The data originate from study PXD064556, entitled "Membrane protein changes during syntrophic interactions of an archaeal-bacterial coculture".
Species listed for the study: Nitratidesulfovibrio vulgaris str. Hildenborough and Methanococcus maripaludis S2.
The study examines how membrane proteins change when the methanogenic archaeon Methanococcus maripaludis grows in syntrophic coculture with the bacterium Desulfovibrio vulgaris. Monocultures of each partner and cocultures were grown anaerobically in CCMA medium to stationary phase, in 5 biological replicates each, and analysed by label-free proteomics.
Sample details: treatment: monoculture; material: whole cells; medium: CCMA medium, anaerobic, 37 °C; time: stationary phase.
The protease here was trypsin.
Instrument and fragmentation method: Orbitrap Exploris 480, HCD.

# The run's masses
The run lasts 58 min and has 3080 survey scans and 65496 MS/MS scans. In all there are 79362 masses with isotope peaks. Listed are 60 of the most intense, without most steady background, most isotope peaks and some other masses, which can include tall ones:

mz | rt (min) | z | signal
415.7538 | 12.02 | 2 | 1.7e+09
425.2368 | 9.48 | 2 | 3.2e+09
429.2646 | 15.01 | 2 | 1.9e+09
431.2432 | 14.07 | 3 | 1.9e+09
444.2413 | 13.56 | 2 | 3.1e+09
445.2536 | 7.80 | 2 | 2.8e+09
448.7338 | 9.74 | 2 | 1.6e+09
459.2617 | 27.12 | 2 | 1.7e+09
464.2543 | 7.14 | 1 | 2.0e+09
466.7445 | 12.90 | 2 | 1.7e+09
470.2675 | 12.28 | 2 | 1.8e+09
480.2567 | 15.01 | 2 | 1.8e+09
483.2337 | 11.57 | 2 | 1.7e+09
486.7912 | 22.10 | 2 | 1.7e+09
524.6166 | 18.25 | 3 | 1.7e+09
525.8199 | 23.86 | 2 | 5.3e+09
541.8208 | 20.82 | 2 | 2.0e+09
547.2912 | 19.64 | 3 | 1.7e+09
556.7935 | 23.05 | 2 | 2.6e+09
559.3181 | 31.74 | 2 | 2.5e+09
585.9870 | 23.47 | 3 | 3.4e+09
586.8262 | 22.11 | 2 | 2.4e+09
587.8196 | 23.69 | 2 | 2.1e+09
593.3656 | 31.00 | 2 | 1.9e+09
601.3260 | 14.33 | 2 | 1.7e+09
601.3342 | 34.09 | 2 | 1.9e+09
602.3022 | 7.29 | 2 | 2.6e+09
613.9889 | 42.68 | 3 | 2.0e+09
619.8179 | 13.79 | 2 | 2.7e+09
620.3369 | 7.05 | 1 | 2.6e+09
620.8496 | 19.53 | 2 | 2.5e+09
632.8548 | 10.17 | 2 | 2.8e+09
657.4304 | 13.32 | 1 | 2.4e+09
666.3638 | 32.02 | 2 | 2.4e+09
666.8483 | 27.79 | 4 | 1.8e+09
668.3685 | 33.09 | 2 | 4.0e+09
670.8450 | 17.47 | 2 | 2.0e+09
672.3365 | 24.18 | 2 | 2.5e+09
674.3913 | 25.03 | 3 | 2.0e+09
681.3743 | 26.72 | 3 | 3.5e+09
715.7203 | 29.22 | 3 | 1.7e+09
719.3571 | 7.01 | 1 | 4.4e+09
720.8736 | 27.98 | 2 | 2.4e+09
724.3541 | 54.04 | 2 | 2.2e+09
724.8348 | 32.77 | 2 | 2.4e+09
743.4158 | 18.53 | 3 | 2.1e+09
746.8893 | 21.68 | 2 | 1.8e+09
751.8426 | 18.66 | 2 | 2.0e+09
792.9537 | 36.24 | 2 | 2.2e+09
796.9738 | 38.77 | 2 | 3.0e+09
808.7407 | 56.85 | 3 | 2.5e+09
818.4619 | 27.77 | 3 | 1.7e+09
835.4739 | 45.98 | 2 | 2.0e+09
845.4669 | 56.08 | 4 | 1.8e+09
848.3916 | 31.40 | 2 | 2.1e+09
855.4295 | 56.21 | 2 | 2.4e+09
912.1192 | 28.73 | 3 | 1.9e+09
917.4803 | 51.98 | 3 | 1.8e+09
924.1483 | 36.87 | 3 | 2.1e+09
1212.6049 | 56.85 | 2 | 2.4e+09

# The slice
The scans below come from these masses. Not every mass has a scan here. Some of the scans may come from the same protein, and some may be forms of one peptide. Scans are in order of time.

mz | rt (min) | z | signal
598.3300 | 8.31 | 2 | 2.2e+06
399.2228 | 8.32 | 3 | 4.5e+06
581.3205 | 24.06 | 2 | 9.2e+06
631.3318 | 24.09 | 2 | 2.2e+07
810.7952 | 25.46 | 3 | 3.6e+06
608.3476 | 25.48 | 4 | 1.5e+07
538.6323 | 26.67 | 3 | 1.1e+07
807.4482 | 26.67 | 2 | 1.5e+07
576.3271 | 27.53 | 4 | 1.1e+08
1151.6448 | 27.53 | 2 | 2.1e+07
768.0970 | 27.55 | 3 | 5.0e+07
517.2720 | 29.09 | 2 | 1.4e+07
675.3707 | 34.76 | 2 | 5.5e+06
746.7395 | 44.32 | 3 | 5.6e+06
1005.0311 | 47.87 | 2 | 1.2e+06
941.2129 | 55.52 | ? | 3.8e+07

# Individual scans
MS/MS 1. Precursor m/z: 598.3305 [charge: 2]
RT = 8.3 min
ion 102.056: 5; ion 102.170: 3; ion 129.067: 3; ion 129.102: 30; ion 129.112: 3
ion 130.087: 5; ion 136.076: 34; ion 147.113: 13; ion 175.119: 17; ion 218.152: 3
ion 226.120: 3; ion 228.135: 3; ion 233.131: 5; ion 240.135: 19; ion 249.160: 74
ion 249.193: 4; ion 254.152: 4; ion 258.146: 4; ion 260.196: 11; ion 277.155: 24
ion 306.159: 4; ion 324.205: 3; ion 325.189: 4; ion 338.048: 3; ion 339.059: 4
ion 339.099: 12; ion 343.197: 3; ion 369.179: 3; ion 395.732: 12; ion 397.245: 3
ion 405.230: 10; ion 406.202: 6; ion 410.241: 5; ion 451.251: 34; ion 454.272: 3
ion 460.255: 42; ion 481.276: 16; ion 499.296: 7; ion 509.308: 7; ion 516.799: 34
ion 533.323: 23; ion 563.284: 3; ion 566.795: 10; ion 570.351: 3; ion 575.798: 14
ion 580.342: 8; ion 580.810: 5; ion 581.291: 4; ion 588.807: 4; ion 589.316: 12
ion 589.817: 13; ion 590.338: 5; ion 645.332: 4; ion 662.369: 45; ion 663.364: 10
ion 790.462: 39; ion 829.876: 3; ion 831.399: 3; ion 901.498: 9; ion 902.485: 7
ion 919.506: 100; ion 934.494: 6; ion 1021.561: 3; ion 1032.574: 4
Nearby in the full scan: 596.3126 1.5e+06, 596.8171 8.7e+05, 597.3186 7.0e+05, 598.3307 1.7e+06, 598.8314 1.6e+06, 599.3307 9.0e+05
Peak labels:
| m/z | ion |
|---|---|
| 102.056 | immonium E |
| 129.112 | immonium R |
| 136.076 | immonium Y |
| 175.119 | y1+ |
| 240.135 | int(EK-H2O) |
| 249.160 | a2+ |
| 258.146 | int(EK) |
| 277.155 | b2+ |
| 306.159 | y2+ |
| 395.732 | y6++ |
| 405.230 | y3+ |
| 406.202 | b3+ |
| 451.251 | y7-H2O++ |
| 460.255 | y7++ |
| 516.799 | y8++ |
| 533.323 | y4+ |
| 589.817 | precursor-NH3++ |
| 645.332 | b5-H2O+ |
| 662.369 | y5+ |
| 790.462 | y6+ |
| 901.498 | y7-H2O+ |
| 902.485 | y7-NH3+ |
| 919.506 | y7+ |
Peptide matches:
1) YIEKEKVMR (99%)
Source protein: Phenylalanine--tRNA ligase alpha subunit (pheS, Q6LX56)

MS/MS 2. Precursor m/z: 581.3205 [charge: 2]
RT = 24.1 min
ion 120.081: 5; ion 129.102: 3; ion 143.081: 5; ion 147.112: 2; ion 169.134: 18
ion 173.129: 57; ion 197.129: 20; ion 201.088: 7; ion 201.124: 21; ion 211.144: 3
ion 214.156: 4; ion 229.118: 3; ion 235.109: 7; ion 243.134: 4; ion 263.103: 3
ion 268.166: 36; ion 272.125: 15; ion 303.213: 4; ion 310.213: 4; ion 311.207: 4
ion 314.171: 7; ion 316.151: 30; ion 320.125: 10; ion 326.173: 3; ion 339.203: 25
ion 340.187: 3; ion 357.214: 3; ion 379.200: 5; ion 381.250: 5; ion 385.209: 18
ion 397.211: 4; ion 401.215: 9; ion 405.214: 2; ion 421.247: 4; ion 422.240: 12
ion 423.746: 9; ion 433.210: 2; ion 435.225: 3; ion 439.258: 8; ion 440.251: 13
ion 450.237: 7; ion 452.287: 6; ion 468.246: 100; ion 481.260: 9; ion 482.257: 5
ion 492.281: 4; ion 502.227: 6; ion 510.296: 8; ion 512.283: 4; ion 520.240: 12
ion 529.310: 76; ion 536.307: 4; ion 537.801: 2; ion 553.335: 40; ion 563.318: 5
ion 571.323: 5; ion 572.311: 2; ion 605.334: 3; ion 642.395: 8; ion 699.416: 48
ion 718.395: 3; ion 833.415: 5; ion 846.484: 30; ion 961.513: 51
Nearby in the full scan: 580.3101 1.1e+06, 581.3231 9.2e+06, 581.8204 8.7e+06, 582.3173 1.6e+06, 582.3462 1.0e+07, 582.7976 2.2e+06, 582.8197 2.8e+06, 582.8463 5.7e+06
Peak labels:
| m/z | ion |
|---|---|
| 120.081 | immonium F |
| 129.102 | y1-H2O+ |
| 147.112 | y1+ |
| 173.129 | a2+ |
| 201.124 | b2+ |
| 211.144 | int(IP) |
| 229.118 | int(LD) |
| 235.109 | int(DF-CO) |
| 263.103 | int(DF) |
| 268.166 | int(GIP) |
| 303.213 | y2+ |
| 316.151 | b3+ |
| 320.125 | int(DFG) |
| 340.187 | int(IPE) |
| 397.211 | int(GIPE) |
| 423.746 | y7++ |
| 433.210 | int(LDFG) |
| 481.260 | y8++ |
| 502.227 | b5-H2O+ |
| 512.283 | y4-NH3+ |
| 520.240 | b5+ |
| 529.310 | y4+ |
| 537.801 | y9++ |
| 572.311 | precursor-H2O++ |
| 642.395 | y5+ |
| 699.416 | y6+ |
| 846.484 | y7+ |
| 961.513 | y8+ |
Peptide matches:
1) SLDFGIPERK (50%)
2) SIDFGIPERK (50%)
Source protein: Phenylalanine--tRNA ligase alpha subunit (pheS, Q6LX56)

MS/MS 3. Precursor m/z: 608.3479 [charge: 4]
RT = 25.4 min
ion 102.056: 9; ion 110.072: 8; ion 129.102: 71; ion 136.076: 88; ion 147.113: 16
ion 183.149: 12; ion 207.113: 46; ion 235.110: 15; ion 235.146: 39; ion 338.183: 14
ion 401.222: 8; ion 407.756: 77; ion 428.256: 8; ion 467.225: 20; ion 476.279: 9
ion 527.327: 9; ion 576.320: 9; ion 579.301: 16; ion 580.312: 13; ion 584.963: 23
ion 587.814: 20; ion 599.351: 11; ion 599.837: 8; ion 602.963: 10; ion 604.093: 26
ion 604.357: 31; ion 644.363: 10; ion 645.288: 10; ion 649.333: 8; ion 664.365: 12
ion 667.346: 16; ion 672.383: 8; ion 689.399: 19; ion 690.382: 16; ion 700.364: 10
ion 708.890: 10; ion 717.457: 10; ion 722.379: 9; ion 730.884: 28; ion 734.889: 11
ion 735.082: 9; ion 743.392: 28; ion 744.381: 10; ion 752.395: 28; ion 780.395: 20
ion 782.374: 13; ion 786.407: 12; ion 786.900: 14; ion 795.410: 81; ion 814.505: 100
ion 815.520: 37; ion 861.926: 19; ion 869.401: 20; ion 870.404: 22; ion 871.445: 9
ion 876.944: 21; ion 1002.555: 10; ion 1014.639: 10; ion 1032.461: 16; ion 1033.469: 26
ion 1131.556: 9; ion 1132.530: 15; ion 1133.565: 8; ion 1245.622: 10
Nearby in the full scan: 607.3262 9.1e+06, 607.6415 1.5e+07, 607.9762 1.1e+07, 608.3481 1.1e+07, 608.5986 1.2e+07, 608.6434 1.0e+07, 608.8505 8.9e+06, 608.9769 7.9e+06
Peak labels:
| m/z | ion |
|---|---|
| 102.056 | immonium E |
| 129.102 | y1-H2O+ |
| 136.076 | immonium Y |
| 147.113 | y1+ |
| 407.756 | y7++ |
| 476.279 | y4+ |
| 576.320 | b5+ |
| 579.301 | b10-NH3++ |
| 587.814 | b10++ |
| 604.093 | precursor-NH3++++ |
| 604.357 | y5+ |
| 644.363 | b11++ |
| 672.383 | b6-NH3+ |
| 689.399 | b6+ |
| 700.364 | b12-NH3++ |
| 708.890 | b12++ |
| 717.457 | y6+ |
| 735.082 | y19+++ |
| 743.392 | b13-H2O++ |
| 752.395 | b13++ |
| 814.505 | y7+ |
| 1014.639 | y9+ |
Peptide matches:
1) KVANYIKENNLESIPIKELSK (99%)
Source protein: Phenylalanine--tRNA ligase alpha subunit (pheS, Q6LX56)
Further peaks fit a co-eluting peptide: VYGEKLVYSDSIEYR [z=3] - y2+ 338.183, y3+ 467.225, y4+ 580.312, y5+ 667.346, b6+ 690.382, y6+ 782.374, y7+ 869.401

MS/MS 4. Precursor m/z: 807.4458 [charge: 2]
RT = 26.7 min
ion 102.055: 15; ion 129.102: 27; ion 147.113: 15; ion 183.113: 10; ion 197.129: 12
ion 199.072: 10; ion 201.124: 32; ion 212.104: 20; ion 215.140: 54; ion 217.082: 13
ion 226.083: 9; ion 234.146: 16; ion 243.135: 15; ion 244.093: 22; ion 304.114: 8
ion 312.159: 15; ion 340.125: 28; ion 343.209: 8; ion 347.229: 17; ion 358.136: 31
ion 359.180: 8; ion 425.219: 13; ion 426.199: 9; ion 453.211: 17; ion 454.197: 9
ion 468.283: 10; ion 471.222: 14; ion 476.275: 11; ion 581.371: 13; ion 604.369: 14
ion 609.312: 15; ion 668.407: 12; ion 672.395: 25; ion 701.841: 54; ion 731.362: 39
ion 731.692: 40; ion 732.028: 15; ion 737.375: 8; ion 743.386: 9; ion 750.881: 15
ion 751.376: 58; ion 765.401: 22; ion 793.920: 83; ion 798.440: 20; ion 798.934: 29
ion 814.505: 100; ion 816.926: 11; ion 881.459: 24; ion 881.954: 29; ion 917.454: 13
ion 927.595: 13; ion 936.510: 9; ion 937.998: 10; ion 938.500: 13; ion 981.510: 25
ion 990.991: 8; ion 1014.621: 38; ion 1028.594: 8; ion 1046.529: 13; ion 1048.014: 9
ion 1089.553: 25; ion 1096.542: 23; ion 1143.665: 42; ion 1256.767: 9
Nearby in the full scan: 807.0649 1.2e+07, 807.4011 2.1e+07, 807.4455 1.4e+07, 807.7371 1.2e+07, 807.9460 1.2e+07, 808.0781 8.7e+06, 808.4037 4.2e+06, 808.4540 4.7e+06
Relative to scan 3, the neutral mass is about 816.49 Da lighter. Shared peaks include scan 3's y1+, y4+, y5+, y7+ and y9+.
Peak labels:
| m/z | ion |
|---|---|
| 102.055 | a1+ |
| 129.102 | y1-H2O+ |
| 147.113 | y1+ |
| 226.083 | b2-H2O+ |
| 234.146 | y2+ |
| 244.093 | b2+ |
| 340.125 | b3-H2O+ |
| 347.229 | y3+ |
| 358.136 | b3+ |
| 453.211 | b4-H2O+ |
| 454.197 | b4-NH3+ |
| 468.283 | int(PIKE) |
| 471.222 | b4+ |
| 476.275 | y4+ |
| 581.371 | int(PIKEL) |
| 604.369 | y5+ |
| 798.440 | precursor-H2O++ |
| 798.934 | precursor-NH3++ |
| 814.505 | y7+ |
| 927.595 | y8+ |
| 1014.621 | y9+ |
| 1143.665 | y10+ |
| 1256.767 | y11+ |
Peptide matches:
1) ENNLESIPIKELSK (99%)
Source protein: Phenylalanine--tRNA ligase alpha subunit (pheS, Q6LX56)

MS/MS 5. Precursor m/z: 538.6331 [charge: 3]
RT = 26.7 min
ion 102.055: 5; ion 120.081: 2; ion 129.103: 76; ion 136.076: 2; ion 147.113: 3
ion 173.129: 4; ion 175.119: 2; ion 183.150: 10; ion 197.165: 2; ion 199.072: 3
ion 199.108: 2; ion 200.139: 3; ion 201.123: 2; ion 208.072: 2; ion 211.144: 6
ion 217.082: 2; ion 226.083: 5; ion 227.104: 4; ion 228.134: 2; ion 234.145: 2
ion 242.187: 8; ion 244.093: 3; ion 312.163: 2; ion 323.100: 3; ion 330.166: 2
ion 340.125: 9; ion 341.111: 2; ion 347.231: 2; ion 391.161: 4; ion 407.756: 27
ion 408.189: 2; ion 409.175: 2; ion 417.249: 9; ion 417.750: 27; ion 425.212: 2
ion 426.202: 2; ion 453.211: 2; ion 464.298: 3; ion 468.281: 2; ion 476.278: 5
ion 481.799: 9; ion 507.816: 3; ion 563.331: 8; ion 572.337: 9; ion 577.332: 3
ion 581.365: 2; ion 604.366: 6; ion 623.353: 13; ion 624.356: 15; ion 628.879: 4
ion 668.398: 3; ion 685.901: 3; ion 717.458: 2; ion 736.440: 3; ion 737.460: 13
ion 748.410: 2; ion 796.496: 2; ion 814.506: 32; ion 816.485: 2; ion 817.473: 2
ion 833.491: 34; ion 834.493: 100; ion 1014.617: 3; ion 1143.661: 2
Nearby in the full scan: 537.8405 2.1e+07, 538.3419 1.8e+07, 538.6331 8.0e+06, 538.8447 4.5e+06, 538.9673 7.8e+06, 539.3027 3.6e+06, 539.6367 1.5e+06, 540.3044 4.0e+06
Same neutral mass as scan 4, at another charge and at about the same time. Shared peaks include scan 4's y1+, y2+, y3+, y4+, y5+, y7+, y9+ and y10+.
Peak labels:
| m/z | ion |
|---|---|
| 102.055 | a1+ |
| 129.103 | y1-H2O+ |
| 147.113 | y1+ |
| 226.083 | b2-H2O+ |
| 234.145 | y2+ |
| 244.093 | b2+ |
| 330.166 | int(LES) |
| 340.125 | b3-H2O+ |
| 341.111 | b3-NH3+ |
| 347.231 | y3+ |
| 407.756 | y7++ |
| 453.211 | b4-H2O+ |
| 464.298 | y8++ |
| 468.281 | int(PIKE) |
| 476.278 | y4+ |
| 507.816 | y9++ |
| 563.331 | y10-H2O++ |
| 572.337 | y10++ |
| 581.365 | int(PIKEL) |
| 604.366 | y5+ |
| 628.879 | y11++ |
| 668.398 | int(PIKELS) |
| 685.901 | y12++ |
| 717.458 | y6+ |
| 796.496 | y7-H2O+ |
| 814.506 | y7+ |
| 1014.617 | y9+ |
| 1143.661 | y10+ |
Peptide matches:
1) ENNLESIPIKELSK (99%)
Source protein: Phenylalanine--tRNA ligase alpha subunit (pheS, Q6LX56)

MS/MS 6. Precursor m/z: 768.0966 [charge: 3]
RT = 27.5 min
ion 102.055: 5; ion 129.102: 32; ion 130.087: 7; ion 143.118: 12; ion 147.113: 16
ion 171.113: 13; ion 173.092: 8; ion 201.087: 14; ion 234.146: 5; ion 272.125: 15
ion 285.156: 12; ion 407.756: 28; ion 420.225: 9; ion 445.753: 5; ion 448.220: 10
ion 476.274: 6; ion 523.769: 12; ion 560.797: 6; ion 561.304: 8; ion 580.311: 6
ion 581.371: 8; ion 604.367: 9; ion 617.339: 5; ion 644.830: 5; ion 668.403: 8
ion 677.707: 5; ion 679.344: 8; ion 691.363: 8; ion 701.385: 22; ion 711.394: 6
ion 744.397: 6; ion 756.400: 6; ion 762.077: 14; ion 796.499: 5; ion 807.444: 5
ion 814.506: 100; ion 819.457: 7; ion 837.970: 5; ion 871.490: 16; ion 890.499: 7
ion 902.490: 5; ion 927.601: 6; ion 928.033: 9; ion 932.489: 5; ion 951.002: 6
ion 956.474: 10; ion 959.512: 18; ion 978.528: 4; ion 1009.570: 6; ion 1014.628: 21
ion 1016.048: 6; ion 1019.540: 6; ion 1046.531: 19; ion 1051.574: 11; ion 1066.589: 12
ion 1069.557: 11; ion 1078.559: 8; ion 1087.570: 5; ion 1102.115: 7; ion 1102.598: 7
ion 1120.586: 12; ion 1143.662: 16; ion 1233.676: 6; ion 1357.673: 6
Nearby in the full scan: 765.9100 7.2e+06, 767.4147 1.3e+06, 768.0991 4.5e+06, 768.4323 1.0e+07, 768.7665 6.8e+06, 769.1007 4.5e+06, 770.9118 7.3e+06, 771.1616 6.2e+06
Against scan 3, the neutral mass is about 128.09 Da lighter. Shared peaks include scan 3's y1+, y4+, y5+, y7+, y7++ and y9+. Moved by the same mass, divided by the ion's charge: scan 3's b5+ to 448.220 (b4+ here), b6+ to 561.304 (b5+ here), b10++ to 523.769 (b9++ here), b11++ to 580.311 (b10++ here), b12++ to 644.830 (b11++ here).
Peak labels:
| m/z | ion |
|---|---|
| 102.055 | immonium E |
| 129.102 | y1-H2O+ |
| 130.087 | y1-NH3+ |
| 143.118 | a2+ |
| 147.113 | y1+ |
| 171.113 | b2+ |
| 234.146 | y2+ |
| 285.156 | b3+ |
| 407.756 | y7++ |
| 420.225 | a4+ |
| 448.220 | b4+ |
| 476.274 | y4+ |
| 523.769 | b9++ |
| 561.304 | b5+ |
| 580.311 | b10++ |
| 581.371 | int(PIKEL) |
| 604.367 | y5+ |
| 644.830 | b11++ |
| 668.403 | int(PIKELS) |
| 679.344 | b12-H2O++ |
| 711.394 | y18+++ |
| 796.499 | y7-H2O+ |
| 807.444 | y14++ |
| 814.506 | y7+ |
| 871.490 | y15++ |
| 928.033 | y16++ |
| 932.489 | b8+ |
| 978.528 | b17++ |
| 1009.570 | y17++ |
| 1014.628 | y9+ |
| 1046.531 | b9+ |
| 1066.589 | y18++ |
| 1102.115 | y19++ |
| 1143.662 | y10+ |
| 1357.673 | b12-H2O+ |
Peptide matches:
1) VANYIKENNLESIPIKELSK (99%)
Source protein: Phenylalanine--tRNA ligase alpha subunit (pheS, Q6LX56)

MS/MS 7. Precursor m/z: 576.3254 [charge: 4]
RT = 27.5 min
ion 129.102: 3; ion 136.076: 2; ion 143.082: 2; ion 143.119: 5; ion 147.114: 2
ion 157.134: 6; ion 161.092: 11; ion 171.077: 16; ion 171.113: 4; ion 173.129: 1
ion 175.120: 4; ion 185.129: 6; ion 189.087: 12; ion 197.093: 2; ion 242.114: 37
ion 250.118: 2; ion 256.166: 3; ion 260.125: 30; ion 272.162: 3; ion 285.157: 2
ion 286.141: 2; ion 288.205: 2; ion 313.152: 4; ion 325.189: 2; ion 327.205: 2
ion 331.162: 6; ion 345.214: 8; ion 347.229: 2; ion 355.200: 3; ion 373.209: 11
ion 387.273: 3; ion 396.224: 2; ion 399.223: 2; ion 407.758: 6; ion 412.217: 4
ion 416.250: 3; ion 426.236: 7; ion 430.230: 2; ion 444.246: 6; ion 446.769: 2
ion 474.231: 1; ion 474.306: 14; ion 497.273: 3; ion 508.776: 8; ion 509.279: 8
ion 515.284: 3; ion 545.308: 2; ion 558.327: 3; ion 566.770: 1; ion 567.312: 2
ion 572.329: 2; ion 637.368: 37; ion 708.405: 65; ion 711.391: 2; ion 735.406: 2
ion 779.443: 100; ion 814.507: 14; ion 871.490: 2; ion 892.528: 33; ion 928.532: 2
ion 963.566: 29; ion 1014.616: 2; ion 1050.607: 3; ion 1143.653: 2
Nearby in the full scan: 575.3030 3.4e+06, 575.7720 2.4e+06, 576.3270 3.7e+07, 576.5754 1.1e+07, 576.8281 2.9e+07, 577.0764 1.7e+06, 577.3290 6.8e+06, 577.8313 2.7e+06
The same neutral mass as scan 6, in a different charge state and at about the same time. Recurring here: that scan's b3+, y1+, y7+, y7++, y9+, y10+, y15++ and y18+++.
Peak labels:
| m/z | ion |
|---|---|
| 129.102 | y1-H2O+ |
| 136.076 | immonium Y |
| 143.119 | a2+ |
| 147.114 | y1+ |
| 171.113 | b2+ |
| 285.157 | b3+ |
| 347.229 | y3+ |
| 407.758 | y7++ |
| 572.329 | y10++ |
| 711.391 | y18+++ |
| 814.507 | y7+ |
| 871.490 | y15++ |
| 1014.616 | y9+ |
| 1143.653 | y10+ |
Peptide matches:
1) VANYIKENNLESIPIKELSK (90%)
Source protein: Phenylalanine--tRNA ligase alpha subunit (pheS, Q6LX56)

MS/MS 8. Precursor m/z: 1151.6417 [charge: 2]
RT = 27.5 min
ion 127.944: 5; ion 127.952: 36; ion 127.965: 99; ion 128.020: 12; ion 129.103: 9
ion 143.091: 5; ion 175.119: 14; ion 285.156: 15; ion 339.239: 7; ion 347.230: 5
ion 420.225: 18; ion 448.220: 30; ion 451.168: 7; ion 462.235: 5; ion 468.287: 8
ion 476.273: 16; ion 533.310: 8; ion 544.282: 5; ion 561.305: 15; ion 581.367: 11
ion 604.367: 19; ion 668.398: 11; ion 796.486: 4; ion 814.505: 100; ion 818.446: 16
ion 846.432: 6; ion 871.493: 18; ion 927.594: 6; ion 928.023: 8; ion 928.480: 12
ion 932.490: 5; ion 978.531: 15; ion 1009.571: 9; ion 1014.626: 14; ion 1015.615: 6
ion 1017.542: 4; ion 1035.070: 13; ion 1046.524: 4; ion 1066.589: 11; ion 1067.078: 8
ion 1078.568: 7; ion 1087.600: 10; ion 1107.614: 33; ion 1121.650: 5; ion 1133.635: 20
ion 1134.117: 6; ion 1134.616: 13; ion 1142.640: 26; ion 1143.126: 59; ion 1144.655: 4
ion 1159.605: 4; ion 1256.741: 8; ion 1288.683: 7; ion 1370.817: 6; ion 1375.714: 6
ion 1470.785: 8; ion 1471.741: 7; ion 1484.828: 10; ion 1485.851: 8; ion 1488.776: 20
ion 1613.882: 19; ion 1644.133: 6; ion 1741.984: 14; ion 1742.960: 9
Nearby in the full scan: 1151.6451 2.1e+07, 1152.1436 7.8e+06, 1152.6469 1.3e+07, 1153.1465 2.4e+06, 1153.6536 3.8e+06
The same neutral mass as scan 6, at another charge and at about the same time. Recurring here: that scan's y4+, y5+, y7+, y9+, y15++, y16++, y17++ and y18++.
Peak labels:
| m/z | ion |
|---|---|
| 129.103 | y1-H2O+ |
| 285.156 | b3+ |
| 339.239 | int(PIK) |
| 347.230 | y3+ |
| 420.225 | a4+ |
| 448.220 | b4+ |
| 462.235 | int(ANYI) |
| 468.287 | int(PIKE) |
| 476.273 | y4+ |
| 533.310 | a5+ |
| 544.282 | b5-NH3+ |
| 561.305 | b5+ |
| 581.367 | int(PIKEL) |
| 604.367 | y5+ |
| 668.398 | int(PIKELS) |
| 796.486 | y7-H2O+ |
| 814.505 | y7+ |
| 818.446 | b7+ |
| 871.493 | y15++ |
| 927.594 | y8+ |
| 928.023 | y16++ |
| 932.490 | b8+ |
| 978.531 | b17++ |
| 1009.571 | y17++ |
| 1014.626 | y9+ |
| 1035.070 | b18++ |
| 1046.524 | b9+ |
| 1066.589 | y18++ |
| 1078.568 | b19++ |
| 1142.640 | precursor-H2O++ |
| 1143.126 | precursor-NH3++ |
| 1159.605 | b10+ |
| 1256.741 | y11+ |
| 1470.785 | b13-H2O+ |
| 1471.741 | b13-NH3+ |
| 1484.828 | y13+ |
| 1488.776 | b13+ |
| 1613.882 | y14+ |
| 1741.984 | y15+ |
Peptide matches:
1) VANYIKENNLESIPIKELSK (99%)
Source protein: Phenylalanine--tRNA ligase alpha subunit (pheS, Q6LX56)

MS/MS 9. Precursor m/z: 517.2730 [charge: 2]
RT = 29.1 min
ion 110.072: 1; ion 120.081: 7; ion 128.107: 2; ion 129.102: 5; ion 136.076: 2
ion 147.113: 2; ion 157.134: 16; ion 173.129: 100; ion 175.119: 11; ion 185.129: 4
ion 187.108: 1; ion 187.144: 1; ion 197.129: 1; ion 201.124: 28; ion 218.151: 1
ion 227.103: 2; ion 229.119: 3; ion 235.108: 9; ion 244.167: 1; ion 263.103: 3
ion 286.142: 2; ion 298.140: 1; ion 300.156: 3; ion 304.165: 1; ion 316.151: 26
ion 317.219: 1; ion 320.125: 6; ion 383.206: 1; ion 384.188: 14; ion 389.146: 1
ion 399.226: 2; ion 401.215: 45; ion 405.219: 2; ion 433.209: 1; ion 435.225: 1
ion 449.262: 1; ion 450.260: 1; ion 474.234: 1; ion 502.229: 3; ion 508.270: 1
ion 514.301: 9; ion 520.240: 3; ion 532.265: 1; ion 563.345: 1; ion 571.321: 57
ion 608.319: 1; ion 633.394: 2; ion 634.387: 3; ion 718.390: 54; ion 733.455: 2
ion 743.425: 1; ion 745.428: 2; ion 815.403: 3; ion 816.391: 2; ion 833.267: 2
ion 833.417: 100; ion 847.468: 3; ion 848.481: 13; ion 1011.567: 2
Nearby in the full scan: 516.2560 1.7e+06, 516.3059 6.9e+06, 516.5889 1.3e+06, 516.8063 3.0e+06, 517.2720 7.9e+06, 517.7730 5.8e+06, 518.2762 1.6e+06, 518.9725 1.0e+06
Peak labels:
| m/z | ion |
|---|---|
| 120.081 | immonium F |
| 173.129 | a2+ |
| 175.119 | y1+ |
| 201.124 | b2+ |
| 227.103 | int(PE) |
| 229.119 | int(LD) |
| 235.108 | int(DF-CO) |
| 263.103 | int(DF) |
| 298.140 | b3-H2O+ |
| 304.165 | y2+ |
| 316.151 | b3+ |
| 320.125 | int(DFG) |
| 383.206 | y3-H2O+ |
| 384.188 | y3-NH3+ |
| 401.215 | y3+ |
| 433.209 | int(LDFG) |
| 502.229 | b5-H2O+ |
| 508.270 | precursor-H2O++ |
| 514.301 | y4+ |
| 520.240 | b5+ |
| 571.321 | y5+ |
| 718.390 | y6+ |
| 815.403 | y7-H2O+ |
| 816.391 | y7-NH3+ |
| 833.417 | y7+ |
Peptide matches:
1) SLDFGIPER (50%)
2) SIDFGIPER (50%)
Source protein: Phenylalanine--tRNA ligase alpha subunit (pheS, Q6LX56)

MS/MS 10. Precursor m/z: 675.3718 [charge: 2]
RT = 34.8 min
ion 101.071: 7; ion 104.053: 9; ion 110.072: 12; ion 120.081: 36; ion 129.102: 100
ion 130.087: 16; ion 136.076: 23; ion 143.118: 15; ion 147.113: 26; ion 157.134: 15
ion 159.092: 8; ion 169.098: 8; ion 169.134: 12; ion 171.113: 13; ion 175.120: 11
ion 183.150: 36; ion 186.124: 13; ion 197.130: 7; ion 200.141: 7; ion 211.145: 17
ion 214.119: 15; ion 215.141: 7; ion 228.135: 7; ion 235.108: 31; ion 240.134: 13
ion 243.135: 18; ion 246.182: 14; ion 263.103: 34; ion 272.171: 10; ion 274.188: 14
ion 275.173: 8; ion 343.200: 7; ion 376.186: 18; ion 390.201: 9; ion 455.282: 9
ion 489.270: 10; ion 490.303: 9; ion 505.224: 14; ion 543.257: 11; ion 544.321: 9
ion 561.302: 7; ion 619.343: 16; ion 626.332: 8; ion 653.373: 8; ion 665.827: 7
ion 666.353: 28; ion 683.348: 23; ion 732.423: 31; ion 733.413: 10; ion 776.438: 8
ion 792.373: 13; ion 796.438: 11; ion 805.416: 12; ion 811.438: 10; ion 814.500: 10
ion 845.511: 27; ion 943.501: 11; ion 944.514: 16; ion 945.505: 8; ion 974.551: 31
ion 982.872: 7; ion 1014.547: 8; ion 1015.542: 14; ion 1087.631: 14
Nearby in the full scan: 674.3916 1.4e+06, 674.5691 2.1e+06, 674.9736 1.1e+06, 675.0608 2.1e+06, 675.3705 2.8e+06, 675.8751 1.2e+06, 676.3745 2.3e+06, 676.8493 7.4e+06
Peak labels:
| m/z | ion |
|---|---|
| 120.081 | immonium F |
| 129.102 | y1-H2O+ |
| 130.087 | y1-NH3+ |
| 147.113 | y1+ |
| 235.108 | a2+ |
| 263.103 | b2+ |
| 376.186 | b3+ |
| 390.201 | int(FLE) |
| 490.303 | y4+ |
| 505.224 | b4+ |
| 544.321 | y9++ |
| 619.343 | y5+ |
| 666.353 | precursor-H2O++ |
| 732.423 | y6+ |
| 845.511 | y7+ |
| 974.551 | y8+ |
| 1087.631 | y9+ |
Peptide matches:
1) DFLEIIENKTK (99%)
Source protein: Phenylalanine--tRNA ligase alpha subunit (pheS, Q6LX56)

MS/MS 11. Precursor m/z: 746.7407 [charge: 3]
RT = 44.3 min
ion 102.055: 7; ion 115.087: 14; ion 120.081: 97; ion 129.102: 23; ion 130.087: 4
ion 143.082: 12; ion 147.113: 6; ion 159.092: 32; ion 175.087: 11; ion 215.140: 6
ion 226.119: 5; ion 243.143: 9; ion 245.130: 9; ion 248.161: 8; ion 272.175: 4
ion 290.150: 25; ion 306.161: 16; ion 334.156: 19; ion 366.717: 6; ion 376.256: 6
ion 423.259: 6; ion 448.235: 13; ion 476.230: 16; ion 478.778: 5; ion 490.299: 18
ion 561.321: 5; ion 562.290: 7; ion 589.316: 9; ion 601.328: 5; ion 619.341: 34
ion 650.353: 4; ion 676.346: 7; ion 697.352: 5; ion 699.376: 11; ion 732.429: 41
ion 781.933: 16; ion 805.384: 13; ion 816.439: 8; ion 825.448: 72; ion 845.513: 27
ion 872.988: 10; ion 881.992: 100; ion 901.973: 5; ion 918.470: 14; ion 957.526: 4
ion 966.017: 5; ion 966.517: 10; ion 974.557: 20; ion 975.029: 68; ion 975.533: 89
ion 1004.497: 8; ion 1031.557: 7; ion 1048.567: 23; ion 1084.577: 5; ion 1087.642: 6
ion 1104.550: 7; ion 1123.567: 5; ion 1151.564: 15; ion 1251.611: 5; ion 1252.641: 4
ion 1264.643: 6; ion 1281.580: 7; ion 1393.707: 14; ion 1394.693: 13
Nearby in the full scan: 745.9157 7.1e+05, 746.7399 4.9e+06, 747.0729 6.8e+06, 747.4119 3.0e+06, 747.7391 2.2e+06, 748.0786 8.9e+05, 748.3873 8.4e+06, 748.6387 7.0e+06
Compared with scan 10, this peptide measures about 888.47 Da heavier. The peaks in common include that scan's y1+, y4+, y5+, y6+, y7+, y8+ and y9+. Moved by the same mass: scan 10's b2+ to 1151.564 (b10+ here), b3+ to 1264.643 (b11+ here), b4+ to 1393.707 (b12+ here).
Peak labels:
| m/z | ion |
|---|---|
| 102.055 | immonium E |
| 115.087 | a2+ |
| 120.081 | immonium F |
| 129.102 | y1-H2O+ |
| 130.087 | y1-NH3+ |
| 143.082 | b2+ |
| 147.113 | y1+ |
| 159.092 | immonium W |
| 248.161 | y2+ |
| 290.150 | b3+ |
| 306.161 | int(FW-CO) |
| 334.156 | int(FW) |
| 366.717 | y6++ |
| 376.256 | y3+ |
| 423.259 | y7++ |
| 448.235 | a4+ |
| 476.230 | b4+ |
| 478.778 | y8-H2O++ |
| 490.299 | y4+ |
| 561.321 | a5+ |
| 589.316 | b5+ |
| 601.328 | y5-H2O+ |
| 619.341 | y5+ |
| 650.353 | y16+++ |
| 676.346 | b6+ |
| 697.352 | b12++ |
| 699.376 | y17+++ |
| 732.429 | y6+ |
| 781.933 | y13++ |
| 816.439 | y14-H2O++ |
| 825.448 | y14++ |
| 845.513 | y7+ |
| 872.988 | y15-H2O++ |
| 881.992 | y15++ |
| 957.526 | y8-NH3+ |
| 966.017 | y16-H2O++ |
| 966.517 | y16-NH3++ |
| 974.557 | y8+ |
| 975.029 | y16++ |
| 975.533 | y16++ isotope |
| 1004.497 | b9+ |
| 1048.567 | y17++ |
| 1087.642 | y9+ |
| 1123.567 | a10+ |
| 1151.564 | b10+ |
| 1264.643 | b11+ |
| 1393.707 | b12+ |
Peptide matches:
1) AAFWLSGRDFLEIIENKTK (99%)
Source protein: Phenylalanine--tRNA ligase alpha subunit (pheS, Q6LX56)

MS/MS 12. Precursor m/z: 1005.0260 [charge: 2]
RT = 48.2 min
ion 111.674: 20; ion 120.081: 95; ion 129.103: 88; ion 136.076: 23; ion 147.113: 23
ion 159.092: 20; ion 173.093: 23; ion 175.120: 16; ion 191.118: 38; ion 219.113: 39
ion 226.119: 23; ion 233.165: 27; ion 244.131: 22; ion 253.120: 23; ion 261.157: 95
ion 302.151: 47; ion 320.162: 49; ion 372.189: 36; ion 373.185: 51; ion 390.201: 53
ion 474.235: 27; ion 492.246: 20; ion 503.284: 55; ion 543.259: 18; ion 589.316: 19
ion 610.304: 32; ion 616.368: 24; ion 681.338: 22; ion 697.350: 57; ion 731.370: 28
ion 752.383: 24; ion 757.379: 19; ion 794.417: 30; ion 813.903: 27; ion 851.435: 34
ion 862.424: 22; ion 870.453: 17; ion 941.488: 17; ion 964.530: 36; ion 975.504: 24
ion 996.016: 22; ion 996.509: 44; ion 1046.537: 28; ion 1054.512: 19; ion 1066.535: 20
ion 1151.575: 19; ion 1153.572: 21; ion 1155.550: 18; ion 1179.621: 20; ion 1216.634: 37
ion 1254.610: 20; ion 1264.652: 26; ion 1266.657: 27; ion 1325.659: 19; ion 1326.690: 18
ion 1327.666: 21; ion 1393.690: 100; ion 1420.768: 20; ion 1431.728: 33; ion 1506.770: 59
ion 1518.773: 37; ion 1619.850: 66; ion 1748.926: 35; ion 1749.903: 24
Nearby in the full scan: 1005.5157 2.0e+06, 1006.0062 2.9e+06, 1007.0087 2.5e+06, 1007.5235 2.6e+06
Compared with scan 11, this peptide measures about 229.16 Da lighter. Shared peaks include scan 11's b5+, b10+, b11+, b12+, b12++ and y1+.
Peak labels:
| m/z | ion |
|---|---|
| 120.081 | immonium F |
| 129.103 | y1-H2O+ |
| 147.113 | y1+ |
| 159.092 | immonium W |
| 191.118 | int(AF-CO) |
| 219.113 | int(AF) |
| 244.131 | y2-NH3+ |
| 261.157 | y2+ |
| 372.189 | y3-H2O+ |
| 390.201 | y3+ |
| 503.284 | y4+ |
| 589.316 | b5+ |
| 616.368 | y5+ |
| 697.350 | b12++ |
| 996.016 | precursor-H2O++ |
| 996.509 | precursor-NH3++ |
| 1151.575 | b10+ |
| 1264.652 | b11+ |
| 1393.690 | b12+ |
| 1420.768 | y12+ |
| 1506.770 | b13+ |
| 1619.850 | b14+ |
| 1748.926 | b15+ |
Peptide matches:
1) AAFWLSGRDFLEIIENK (90%)
Source protein: Phenylalanine--tRNA ligase alpha subunit (pheS, Q6LX56)

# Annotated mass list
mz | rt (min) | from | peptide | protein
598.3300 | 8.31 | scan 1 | YIEKEKVMR | pheS
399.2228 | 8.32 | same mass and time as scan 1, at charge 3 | YIEKEKVMR | pheS
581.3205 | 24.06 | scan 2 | SLDFGIPERK (I or L uncertain) | pheS
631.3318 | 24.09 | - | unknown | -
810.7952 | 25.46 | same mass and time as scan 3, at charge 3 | KVANYIKENNLESIPIKELSK | pheS
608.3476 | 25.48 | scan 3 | KVANYIKENNLESIPIKELSK | pheS
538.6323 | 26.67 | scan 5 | ENNLESIPIKELSK | pheS
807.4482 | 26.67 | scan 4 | ENNLESIPIKELSK | pheS
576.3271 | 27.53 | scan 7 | VANYIKENNLESIPIKELSK | pheS
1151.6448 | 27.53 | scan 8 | VANYIKENNLESIPIKELSK | pheS
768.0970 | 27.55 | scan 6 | VANYIKENNLESIPIKELSK | pheS
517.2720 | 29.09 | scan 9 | SLDFGIPER (I or L uncertain) | pheS
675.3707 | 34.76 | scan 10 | DFLEIIENKTK | pheS
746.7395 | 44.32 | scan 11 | AAFWLSGRDFLEIIENKTK | pheS
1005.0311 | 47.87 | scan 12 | AAFWLSGRDFLEIIENK | pheS
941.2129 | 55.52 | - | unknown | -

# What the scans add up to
- Scans 1, 2, 3, 4, 5, 6, 7, 8, 9, 10, 11 and 12: 9 peptides of Phenylalanine--tRNA ligase alpha subunit (pheS, Q6LX56). These scans cover residues 30-57 and 68-97 of its 500 residues.